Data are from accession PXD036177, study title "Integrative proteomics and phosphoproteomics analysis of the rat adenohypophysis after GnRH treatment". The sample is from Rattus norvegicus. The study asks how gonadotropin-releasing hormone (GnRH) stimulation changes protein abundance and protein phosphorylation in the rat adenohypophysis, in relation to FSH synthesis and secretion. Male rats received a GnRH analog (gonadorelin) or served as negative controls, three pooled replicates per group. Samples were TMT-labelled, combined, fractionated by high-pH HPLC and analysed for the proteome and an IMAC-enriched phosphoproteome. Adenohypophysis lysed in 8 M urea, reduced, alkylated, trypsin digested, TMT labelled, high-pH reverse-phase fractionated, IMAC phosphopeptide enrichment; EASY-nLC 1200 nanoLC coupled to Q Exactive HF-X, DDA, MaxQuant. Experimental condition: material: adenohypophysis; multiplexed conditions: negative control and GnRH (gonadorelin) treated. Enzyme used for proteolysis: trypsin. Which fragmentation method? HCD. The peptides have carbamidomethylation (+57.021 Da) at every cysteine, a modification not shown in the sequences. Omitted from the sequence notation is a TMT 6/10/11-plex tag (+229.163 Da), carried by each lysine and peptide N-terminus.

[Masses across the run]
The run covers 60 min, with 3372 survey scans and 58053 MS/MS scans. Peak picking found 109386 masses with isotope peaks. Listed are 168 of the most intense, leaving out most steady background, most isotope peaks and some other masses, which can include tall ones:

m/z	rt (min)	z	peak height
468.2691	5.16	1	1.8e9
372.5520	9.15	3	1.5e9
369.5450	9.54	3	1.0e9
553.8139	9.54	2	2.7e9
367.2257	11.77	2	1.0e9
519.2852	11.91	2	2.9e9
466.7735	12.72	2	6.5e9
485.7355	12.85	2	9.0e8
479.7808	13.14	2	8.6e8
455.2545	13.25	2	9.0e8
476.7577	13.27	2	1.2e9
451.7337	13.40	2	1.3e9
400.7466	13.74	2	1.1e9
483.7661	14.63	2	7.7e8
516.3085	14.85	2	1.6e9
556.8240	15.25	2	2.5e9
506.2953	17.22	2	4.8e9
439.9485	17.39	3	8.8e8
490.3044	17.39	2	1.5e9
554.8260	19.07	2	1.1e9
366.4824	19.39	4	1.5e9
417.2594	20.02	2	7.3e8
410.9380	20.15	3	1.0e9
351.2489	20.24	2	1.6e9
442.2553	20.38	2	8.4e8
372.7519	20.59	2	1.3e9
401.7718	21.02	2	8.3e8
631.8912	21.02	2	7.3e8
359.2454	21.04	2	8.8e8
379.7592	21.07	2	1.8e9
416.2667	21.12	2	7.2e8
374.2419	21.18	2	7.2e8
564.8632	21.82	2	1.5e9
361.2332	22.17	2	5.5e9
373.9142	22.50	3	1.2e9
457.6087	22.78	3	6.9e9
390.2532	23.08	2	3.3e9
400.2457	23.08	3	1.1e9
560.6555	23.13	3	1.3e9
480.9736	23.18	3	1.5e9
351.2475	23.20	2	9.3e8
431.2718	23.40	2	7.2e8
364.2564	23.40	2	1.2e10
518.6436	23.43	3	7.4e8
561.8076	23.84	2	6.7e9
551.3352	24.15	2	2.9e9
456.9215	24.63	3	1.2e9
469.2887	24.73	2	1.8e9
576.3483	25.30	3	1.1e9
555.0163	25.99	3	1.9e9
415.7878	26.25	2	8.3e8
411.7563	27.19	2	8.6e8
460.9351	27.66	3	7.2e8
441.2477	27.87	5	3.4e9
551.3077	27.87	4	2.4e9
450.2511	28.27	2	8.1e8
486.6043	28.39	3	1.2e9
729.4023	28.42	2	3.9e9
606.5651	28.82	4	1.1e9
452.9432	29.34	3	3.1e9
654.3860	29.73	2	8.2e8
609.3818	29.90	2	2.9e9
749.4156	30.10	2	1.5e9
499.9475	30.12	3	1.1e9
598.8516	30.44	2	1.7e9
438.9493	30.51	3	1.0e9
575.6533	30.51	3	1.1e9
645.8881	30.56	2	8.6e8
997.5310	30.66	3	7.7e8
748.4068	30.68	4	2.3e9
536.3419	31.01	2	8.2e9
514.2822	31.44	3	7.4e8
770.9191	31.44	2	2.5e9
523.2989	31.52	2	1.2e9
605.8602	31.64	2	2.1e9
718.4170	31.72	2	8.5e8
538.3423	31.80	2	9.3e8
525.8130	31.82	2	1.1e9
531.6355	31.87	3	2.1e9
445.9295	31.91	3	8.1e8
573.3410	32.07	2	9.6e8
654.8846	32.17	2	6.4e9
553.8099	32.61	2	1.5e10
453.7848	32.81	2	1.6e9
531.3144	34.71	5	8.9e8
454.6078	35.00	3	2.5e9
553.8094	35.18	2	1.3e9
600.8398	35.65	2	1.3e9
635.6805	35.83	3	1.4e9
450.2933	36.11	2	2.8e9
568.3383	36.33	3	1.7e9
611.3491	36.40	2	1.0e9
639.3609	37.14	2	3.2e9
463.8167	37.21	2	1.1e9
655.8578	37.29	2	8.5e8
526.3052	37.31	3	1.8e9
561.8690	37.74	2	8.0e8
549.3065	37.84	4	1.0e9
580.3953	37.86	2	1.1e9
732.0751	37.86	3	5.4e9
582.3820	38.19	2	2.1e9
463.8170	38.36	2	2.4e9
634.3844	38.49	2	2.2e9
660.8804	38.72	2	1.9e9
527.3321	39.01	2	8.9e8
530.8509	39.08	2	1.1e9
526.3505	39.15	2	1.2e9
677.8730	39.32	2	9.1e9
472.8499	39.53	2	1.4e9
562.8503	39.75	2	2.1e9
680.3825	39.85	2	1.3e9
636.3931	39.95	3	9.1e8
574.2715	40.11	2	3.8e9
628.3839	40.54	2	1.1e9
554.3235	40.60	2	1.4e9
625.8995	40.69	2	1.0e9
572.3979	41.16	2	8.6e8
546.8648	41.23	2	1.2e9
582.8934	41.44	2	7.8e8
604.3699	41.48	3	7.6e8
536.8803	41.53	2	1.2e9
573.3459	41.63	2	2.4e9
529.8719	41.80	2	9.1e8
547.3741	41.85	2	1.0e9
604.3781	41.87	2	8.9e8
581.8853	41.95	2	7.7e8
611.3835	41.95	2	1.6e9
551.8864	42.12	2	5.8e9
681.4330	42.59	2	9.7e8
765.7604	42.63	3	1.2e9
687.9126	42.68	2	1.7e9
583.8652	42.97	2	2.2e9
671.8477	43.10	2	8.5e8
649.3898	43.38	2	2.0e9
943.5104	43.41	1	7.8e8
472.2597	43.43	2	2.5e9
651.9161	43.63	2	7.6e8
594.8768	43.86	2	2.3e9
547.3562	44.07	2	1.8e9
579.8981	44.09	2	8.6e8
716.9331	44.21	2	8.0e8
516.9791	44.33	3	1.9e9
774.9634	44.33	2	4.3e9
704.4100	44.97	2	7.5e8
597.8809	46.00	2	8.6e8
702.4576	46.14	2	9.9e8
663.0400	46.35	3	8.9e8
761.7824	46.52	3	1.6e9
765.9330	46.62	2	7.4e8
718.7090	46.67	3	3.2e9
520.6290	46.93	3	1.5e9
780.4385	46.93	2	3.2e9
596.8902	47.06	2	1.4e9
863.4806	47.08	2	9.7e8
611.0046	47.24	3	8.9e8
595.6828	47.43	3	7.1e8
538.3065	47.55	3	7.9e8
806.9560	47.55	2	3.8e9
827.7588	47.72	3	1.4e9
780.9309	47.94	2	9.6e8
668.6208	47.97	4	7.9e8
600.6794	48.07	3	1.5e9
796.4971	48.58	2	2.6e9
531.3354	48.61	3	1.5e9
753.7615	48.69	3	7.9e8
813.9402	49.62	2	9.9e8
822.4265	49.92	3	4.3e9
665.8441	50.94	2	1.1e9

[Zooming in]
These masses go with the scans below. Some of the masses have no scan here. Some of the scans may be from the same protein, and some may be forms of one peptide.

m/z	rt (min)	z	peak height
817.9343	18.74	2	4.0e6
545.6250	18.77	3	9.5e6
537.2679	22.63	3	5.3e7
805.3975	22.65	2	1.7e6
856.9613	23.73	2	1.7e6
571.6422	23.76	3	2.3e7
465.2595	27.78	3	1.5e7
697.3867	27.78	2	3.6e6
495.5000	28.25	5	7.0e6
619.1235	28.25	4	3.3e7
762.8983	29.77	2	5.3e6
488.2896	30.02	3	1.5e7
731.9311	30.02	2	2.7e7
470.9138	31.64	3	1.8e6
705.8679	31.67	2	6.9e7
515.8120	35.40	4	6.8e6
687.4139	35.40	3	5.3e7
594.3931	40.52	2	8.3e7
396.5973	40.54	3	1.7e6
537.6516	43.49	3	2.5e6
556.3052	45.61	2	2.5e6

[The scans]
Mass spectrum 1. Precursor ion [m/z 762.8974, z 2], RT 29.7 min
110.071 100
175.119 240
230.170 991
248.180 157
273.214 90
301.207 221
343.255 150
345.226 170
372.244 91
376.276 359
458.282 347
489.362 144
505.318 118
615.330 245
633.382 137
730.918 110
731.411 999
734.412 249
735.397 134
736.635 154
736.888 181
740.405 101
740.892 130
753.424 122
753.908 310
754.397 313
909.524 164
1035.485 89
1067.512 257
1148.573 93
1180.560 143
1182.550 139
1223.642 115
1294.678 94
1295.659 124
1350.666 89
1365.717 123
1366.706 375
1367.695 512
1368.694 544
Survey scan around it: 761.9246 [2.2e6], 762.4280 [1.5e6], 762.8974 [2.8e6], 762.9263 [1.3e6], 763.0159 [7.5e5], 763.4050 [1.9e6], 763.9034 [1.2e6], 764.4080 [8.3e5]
Best hit: LDNYSTQELGR (0.99)
Protein: 5'-nucleotidase (Nt5e, P21588)
Peak annotations: {"175.119": "y(1)", "230.170": "cleaved tag", "343.255": "b(1)", "345.226": "y(3)", "458.282": "b(2)", "735.397": "b(4)", "1067.512": "y(9)", "1180.560": "b(8)", "1182.550": "y(10)", "1350.666": "b(10)"}

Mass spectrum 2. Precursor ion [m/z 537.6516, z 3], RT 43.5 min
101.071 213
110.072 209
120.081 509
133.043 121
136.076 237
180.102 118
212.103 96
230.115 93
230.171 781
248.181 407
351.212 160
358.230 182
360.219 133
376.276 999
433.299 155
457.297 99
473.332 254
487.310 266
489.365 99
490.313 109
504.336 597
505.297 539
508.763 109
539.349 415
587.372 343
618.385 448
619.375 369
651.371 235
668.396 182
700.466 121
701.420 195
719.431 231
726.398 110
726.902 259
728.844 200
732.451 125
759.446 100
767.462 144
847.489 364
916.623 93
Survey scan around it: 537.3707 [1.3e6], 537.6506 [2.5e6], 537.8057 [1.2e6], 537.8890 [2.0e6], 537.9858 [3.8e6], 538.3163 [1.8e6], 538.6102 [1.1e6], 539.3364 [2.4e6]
Best hit: QFLTQLM[+15.9949]QK (0.99)
Protein: Splicing factor 3A subunit 1 (Sf3a1, D3ZQM0)
Peak annotations: {"101.071": "immonium Q", "120.081": "immonium F", "212.103": "int. TQ-H2O", "230.115": "int. TQ", "230.171": "cleaved tag", "358.230": "b(1)", "376.276": "y(1)", "487.310": "y(2)-NH3", "504.336": "y(2)", "505.297": "b(2)", "587.372": "y(3)-CH4SO", "618.385": "b(3)", "651.371": "y(3)", "701.420": "b(4)-H2O", "719.431": "b(4)", "847.489": "b(5)"}

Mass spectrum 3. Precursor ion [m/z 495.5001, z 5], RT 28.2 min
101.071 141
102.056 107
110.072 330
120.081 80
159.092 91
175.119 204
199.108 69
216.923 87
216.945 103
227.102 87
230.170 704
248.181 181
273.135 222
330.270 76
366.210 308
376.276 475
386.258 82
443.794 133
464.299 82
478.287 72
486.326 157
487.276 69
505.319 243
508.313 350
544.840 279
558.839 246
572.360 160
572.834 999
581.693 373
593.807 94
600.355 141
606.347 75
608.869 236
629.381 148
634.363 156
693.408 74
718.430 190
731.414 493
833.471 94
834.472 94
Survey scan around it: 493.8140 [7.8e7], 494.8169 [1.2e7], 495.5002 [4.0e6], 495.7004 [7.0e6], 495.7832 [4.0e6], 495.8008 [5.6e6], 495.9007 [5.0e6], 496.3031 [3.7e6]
Best hit: KIGEEEIQKPEEK (0.99)
Protein: Splicing factor 3A subunit 1 (Sf3a1, D3ZQM0)
Peak annotations: {"101.071": "immonium Q", "102.056": "immonium E", "199.108": "int. PE-CO", "227.102": "int. PE", "230.170": "cleaved tag", "366.210": "y(4)^2+", "376.276": "y(1)", "443.794": "b(4)^2+", "486.326": "int. QK", "505.319": "y(2)", "508.313": "b(5)^2+", "544.840": "y(5)^2+", "572.834": "b(6)^2+", "581.693": "b(9)^3+", "600.355": "y(6)-NH3^2+", "608.869": "y(6)^2+", "629.381": "b(7)^2+", "634.363": "y(3)", "693.408": "b(8)^2+", "731.414": "y(4)"}

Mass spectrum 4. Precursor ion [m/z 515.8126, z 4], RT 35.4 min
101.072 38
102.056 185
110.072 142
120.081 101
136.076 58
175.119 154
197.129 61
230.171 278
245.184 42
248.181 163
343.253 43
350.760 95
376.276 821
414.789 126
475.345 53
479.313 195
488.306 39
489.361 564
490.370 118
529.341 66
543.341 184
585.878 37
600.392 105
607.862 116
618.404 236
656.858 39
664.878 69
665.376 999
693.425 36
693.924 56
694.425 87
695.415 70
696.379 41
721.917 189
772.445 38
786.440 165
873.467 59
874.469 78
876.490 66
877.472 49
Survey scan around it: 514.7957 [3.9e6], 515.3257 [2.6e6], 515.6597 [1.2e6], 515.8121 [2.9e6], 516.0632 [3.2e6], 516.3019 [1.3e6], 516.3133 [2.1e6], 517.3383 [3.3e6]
Best hit: LKQEQEDLELK (0.99)
Protein: Golgin subfamily A member 4 (Golga4, Q5U4E6)
Peak annotations: {"101.072": "immonium Q", "102.056": "immonium E", "230.171": "cleaved tag", "245.184": "y(2)^2+", "343.253": "b(1)", "350.760": "b(2)^2+", "376.276": "y(1)", "414.789": "b(3)^2+", "479.313": "b(4)^2+", "489.361": "y(2)", "543.341": "b(5)^2+", "600.392": "y(3)-H2O", "607.862": "b(6)^2+", "618.404": "y(3)", "656.858": "b(7)-NH3^2+", "665.376": "b(7)^2+", "721.917": "b(8)^2+", "786.440": "b(9)^2+"}

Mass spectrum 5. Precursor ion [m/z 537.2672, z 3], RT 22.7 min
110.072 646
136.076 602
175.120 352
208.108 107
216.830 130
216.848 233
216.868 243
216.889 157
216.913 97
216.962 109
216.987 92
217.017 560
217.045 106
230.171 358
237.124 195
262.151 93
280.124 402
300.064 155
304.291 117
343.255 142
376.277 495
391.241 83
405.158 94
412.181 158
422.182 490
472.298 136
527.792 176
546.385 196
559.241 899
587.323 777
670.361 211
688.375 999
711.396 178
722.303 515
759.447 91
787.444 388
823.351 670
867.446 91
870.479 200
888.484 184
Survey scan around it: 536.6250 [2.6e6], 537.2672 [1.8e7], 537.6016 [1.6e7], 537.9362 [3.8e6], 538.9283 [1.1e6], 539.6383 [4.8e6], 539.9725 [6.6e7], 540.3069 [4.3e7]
Best hit: LEDTVTYHCSR (0.99)
Protein: Complement C2 (Q7TP05)
Peak annotations: {"110.072": "immonium H", "136.076": "immonium Y", "175.120": "y(1)", "230.171": "cleaved tag", "262.151": "y(2)", "280.124": "y(4)^2+", "343.255": "b(1)", "405.158": "y(3)-NH3", "412.181": "y(6)^2+", "422.182": "y(3)", "472.298": "b(2)", "559.241": "y(4)", "587.323": "b(3)", "670.361": "b(4)-H2O", "688.375": "b(4)", "722.303": "y(5)", "759.447": "a(5)", "787.444": "b(5)", "823.351": "y(6)", "870.479": "b(6)-H2O", "888.484": "b(6)"}

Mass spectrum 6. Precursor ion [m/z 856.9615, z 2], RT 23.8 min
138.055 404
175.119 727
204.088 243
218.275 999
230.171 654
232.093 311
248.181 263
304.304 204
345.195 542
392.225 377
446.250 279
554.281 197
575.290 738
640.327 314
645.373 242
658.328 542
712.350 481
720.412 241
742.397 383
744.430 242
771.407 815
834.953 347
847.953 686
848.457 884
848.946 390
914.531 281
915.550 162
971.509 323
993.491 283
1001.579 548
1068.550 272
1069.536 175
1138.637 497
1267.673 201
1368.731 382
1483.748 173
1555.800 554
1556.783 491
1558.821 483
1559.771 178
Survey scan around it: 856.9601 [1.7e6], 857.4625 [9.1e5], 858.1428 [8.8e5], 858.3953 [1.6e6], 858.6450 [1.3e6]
Best hit: DTEHSGLVQTLQR (0.99)
Protein: Golgin subfamily A member 4 (Golga4, Q5U4E6)
Peak annotations: {"175.119": "y(1)", "230.171": "cleaved tag", "345.195": "b(1)", "446.250": "b(2)", "575.290": "b(3)", "640.327": "b(10)-H2O^2+", "645.373": "y(5)", "712.350": "b(4)", "744.430": "y(6)", "847.953": "p-H2O^2+", "848.457": "p-NH3^2+", "914.531": "y(8)", "1001.579": "y(9)", "1068.550": "b(8)", "1138.637": "y(10)", "1267.673": "y(11)", "1368.731": "y(12)"}

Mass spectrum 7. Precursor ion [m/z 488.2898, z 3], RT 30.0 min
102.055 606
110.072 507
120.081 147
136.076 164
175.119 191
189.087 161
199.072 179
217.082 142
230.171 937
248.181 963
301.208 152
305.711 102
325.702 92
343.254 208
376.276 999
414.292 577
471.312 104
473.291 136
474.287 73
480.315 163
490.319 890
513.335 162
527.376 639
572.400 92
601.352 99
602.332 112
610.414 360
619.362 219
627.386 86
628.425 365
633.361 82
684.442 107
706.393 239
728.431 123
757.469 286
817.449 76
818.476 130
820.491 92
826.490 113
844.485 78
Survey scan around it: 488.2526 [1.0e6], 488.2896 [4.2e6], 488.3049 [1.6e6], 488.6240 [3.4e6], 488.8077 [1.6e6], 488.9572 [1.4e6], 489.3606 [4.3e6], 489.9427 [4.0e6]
Best hit: AILTESENK (0.99)
Protein: Golgin subfamily A member 4 (Golga4, Q5U4E6)
Peak annotations: {"102.055": "immonium E", "189.087": "int. ES-CO", "199.072": "int. ES-H2O", "217.082": "int. ES", "230.171": "cleaved tag", "301.208": "b(1)", "376.276": "y(1)", "414.292": "b(2)", "473.291": "y(2)-NH3", "490.319": "y(2)", "527.376": "b(3)", "601.352": "y(3)-H2O", "602.332": "y(3)-NH3", "610.414": "b(4)-H2O", "619.362": "y(3)", "628.425": "b(4)", "706.393": "y(4)", "757.469": "b(5)", "826.490": "b(6)-H2O"}

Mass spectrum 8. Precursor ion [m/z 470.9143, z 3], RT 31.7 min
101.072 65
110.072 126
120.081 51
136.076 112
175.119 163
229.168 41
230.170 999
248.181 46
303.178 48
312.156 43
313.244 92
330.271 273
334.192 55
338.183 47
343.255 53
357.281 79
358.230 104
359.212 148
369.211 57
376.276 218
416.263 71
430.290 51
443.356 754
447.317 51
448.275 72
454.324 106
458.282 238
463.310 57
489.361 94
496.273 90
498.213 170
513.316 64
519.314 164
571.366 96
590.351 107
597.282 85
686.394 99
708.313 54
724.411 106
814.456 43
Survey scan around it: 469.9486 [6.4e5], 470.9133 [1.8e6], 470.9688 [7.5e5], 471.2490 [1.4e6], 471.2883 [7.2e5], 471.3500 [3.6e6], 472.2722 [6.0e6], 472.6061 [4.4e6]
Best hit: EVLDQVCYR (0.99)
Protein: Splicing factor 3A subunit 1 (Sf3a1, D3ZQM0)
Peak annotations: {"101.072": "immonium Q", "136.076": "immonium Y", "175.119": "y(1)", "230.170": "cleaved tag", "338.183": "y(2)", "359.212": "b(1)", "430.290": "a(2)", "458.282": "b(2)", "498.213": "y(3)", "571.366": "b(3)", "597.282": "y(4)", "686.394": "b(4)", "708.313": "y(5)-NH3", "814.456": "b(5)"}

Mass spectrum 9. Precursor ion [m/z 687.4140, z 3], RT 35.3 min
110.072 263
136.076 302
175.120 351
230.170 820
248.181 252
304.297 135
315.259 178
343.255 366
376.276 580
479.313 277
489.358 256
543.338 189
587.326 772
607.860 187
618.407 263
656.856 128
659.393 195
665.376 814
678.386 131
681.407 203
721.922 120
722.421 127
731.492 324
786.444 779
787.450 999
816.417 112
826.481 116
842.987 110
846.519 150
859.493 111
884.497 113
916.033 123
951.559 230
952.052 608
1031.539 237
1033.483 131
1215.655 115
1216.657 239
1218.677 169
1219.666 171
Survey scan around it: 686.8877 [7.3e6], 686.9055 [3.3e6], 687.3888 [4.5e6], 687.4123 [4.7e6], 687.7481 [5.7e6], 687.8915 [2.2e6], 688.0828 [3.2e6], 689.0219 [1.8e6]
The same neutral mass as scan 4, in a different charge state and at about the same time. The peaks in common include scan 4's b(5)^2+, b(6)^2+, b(7)^2+, b(8)^2+, b(9)^2+, y(1), y(2) and y(3).
Best hit: LKQEQEDLELK (0.99)
Protein: Golgin subfamily A member 4 (Golga4, Q5U4E6)
Peak annotations: {"230.170": "cleaved tag", "315.259": "a(1)", "343.255": "b(1)", "376.276": "y(1)", "479.313": "b(4)^2+", "489.358": "y(2)", "543.338": "b(5)^2+", "607.860": "b(6)^2+", "618.407": "y(3)", "656.856": "b(7)-NH3^2+", "665.376": "b(7)^2+", "681.407": "p-H2O^3+", "721.922": "b(8)^2+", "722.421": "b(8)^2+ 13C", "731.492": "y(4)", "786.444": "b(9)^2+", "842.987": "b(10)^2+", "846.519": "y(5)", "859.493": "y(10)^2+", "1215.655": "y(8)-NH3"}

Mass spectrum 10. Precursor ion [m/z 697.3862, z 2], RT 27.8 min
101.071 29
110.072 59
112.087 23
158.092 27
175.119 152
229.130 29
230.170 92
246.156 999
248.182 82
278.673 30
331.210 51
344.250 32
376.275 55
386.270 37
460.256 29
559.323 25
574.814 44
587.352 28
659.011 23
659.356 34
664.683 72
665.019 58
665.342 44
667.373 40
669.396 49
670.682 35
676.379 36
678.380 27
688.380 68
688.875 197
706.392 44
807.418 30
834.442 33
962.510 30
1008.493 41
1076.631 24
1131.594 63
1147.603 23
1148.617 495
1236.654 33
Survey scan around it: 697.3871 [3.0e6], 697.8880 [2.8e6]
Best hit: RYEEILDAR (0.99)
Protein: Golgin subfamily A member 4 (Golga4, Q5U4E6)
Peak annotations: {"112.087": "immonium R-NH3", "158.092": "y(1)-NH3", "175.119": "y(1)", "229.130": "y(2)-NH3", "230.170": "cleaved tag", "246.156": "y(2)", "386.270": "b(1)", "574.814": "b(7)^2+", "587.352": "y(5)", "678.380": "b(3)", "688.380": "p-H2O^2+", "688.875": "p-NH3^2+", "807.418": "b(4)", "1008.493": "y(8)", "1131.594": "b(7)-NH3", "1148.617": "b(7)"}

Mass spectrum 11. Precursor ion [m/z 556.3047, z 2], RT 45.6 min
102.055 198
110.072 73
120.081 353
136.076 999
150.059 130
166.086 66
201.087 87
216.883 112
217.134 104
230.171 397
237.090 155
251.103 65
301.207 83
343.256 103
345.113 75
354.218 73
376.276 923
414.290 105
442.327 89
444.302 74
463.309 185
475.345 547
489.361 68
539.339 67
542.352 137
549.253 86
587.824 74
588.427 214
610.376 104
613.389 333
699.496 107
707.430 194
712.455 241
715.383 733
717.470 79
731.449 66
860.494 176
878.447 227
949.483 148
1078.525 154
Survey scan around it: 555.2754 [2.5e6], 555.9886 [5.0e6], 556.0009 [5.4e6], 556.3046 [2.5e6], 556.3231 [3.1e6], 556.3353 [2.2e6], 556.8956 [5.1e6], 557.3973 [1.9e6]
Best hit: ALQAVYSM (0.99)
Protein: Complement C2 (Q7TP05)
Peak annotations: {"136.076": "immonium Y", "150.059": "y(1)", "230.171": "cleaved tag", "237.090": "y(2)", "301.207": "b(1)", "414.290": "b(2)", "542.352": "b(3)", "613.389": "b(4)", "712.455": "b(5)"}

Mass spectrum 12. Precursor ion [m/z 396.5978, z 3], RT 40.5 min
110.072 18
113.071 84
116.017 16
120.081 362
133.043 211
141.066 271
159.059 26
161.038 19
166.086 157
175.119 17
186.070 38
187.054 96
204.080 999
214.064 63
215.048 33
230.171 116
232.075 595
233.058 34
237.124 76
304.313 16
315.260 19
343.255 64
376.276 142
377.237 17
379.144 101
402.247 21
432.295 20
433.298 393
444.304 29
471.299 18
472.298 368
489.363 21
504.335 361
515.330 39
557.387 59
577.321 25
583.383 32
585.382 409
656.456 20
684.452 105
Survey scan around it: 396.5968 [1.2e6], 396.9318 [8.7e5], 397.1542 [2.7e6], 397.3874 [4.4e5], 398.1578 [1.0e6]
Best hit: LELVAGK (0.99)
Protein: RCG33529, isoform CRA_b (Cisd3, A6HIL4)
Peak annotations: {"230.171": "cleaved tag", "315.260": "a(1)", "343.255": "b(1)", "376.276": "y(1)", "433.298": "y(2)", "444.304": "a(2)", "472.298": "b(2)", "504.335": "y(3)", "557.387": "a(3)", "585.382": "b(3)", "656.456": "a(4)", "684.452": "b(4)"}

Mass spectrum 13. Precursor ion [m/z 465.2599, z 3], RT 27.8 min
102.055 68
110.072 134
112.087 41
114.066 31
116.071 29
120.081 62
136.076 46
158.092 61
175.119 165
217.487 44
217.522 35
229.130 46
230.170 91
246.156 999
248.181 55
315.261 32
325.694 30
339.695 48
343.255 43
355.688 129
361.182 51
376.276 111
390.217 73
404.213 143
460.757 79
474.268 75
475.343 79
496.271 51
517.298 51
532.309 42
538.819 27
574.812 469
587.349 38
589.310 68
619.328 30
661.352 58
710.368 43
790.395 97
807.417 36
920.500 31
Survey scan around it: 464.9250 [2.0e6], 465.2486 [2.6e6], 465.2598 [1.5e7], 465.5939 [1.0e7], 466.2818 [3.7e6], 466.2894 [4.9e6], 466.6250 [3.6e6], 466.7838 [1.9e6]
The same neutral mass as scan 10, at another charge and at about the same time. Recurring here: scan 10's b(4), b(7)^2+, y(1), y(2) and y(5).
Best hit: RYEEILDAR (0.99)
Protein: Golgin subfamily A member 4 (Golga4, Q5U4E6)
Peak annotations: {"102.055": "immonium E", "112.087": "immonium R-NH3", "136.076": "immonium Y", "158.092": "y(1)-NH3", "175.119": "y(1)", "229.130": "y(2)-NH3", "230.170": "cleaved tag", "246.156": "y(2)", "339.695": "b(3)^2+", "361.182": "y(3)", "404.213": "b(4)^2+", "460.757": "b(5)^2+", "474.268": "y(4)", "517.298": "b(6)^2+", "532.309": "b(2)-NH3", "574.812": "b(7)^2+", "587.349": "y(5)", "661.352": "b(3)-NH3", "790.395": "b(4)-NH3", "807.417": "b(4)", "920.500": "b(5)"}

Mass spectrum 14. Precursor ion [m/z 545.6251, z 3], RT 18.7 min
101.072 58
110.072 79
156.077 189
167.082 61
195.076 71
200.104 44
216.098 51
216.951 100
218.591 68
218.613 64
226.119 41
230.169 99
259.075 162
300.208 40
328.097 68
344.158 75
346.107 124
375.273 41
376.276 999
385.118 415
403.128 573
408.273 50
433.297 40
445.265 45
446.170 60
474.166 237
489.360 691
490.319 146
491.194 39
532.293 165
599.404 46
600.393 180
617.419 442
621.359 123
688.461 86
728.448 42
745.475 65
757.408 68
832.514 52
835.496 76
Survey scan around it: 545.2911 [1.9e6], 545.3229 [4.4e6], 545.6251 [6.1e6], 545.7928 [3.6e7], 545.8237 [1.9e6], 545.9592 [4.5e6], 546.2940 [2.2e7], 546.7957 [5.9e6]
Best hit: SQSPQQEMGGK (0.99)
Protein: Golgin subfamily A member 4 (Golga4, Q5U4E6)
Peak annotations: {"101.072": "immonium Q", "230.169": "cleaved tag", "376.276": "y(1)", "433.297": "y(2)", "445.265": "b(2)", "446.170": "int. QEMG", "490.319": "y(3)", "532.293": "b(3)", "621.359": "y(4)", "757.408": "b(5)"}

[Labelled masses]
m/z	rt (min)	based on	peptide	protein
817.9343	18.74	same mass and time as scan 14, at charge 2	SQSPQQEMGGK	Golga4
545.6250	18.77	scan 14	SQSPQQEMGGK	Golga4
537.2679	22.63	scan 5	LEDTVTYHCSR	Complement C2 (Q7TP05)
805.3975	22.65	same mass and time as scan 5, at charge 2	LEDTVTYHCSR	Complement C2 (Q7TP05)
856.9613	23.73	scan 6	DTEHSGLVQTLQR	Golga4
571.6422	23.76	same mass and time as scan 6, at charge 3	DTEHSGLVQTLQR	Golga4
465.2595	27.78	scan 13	RYEEILDAR	Golga4
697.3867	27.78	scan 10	RYEEILDAR	Golga4
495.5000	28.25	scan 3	KIGEEEIQKPEEK	Sf3a1
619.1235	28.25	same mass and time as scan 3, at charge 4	KIGEEEIQKPEEK	Sf3a1
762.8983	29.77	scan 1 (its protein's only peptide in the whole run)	LDNYSTQELGR	Nt5e (rests on one peptide)
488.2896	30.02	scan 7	AILTESENK	Golga4
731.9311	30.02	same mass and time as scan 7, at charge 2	AILTESENK	Golga4
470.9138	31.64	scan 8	EVLDQVCYR	Sf3a1
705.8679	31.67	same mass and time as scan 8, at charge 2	EVLDQVCYR	Sf3a1
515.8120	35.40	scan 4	LKQEQEDLELK	Golga4
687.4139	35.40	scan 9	LKQEQEDLELK	Golga4
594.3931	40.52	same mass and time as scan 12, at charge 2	LELVAGK	Cisd3
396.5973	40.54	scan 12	LELVAGK	Cisd3
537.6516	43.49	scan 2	QFLTQLM[+15.9949]QK	Sf3a1
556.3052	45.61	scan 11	ALQAVYSM	Complement C2 (Q7TP05)

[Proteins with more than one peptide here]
- Scans 2, 3 and 8: 3 peptides of Splicing factor 3A subunit 1 (Sf3a1, D3ZQM0). These scans cover residues 180-188, 238-246 and 485-497 of its 791 residues.
- Scans 4, 6, 7, 9, 10, 13 and 14: 5 peptides of Golgin subfamily A member 4 (Golga4, Q5U4E6). These scans cover residues 592-600, 1590-1602, 1915-1925, 2011-2021 and 2090-2098 of its 2259 residues.
- Scans 5 and 11: 2 peptides of Complement C2 (Q7TP05). These scans cover residues 535-545 and 710-717 of its 1116 residues.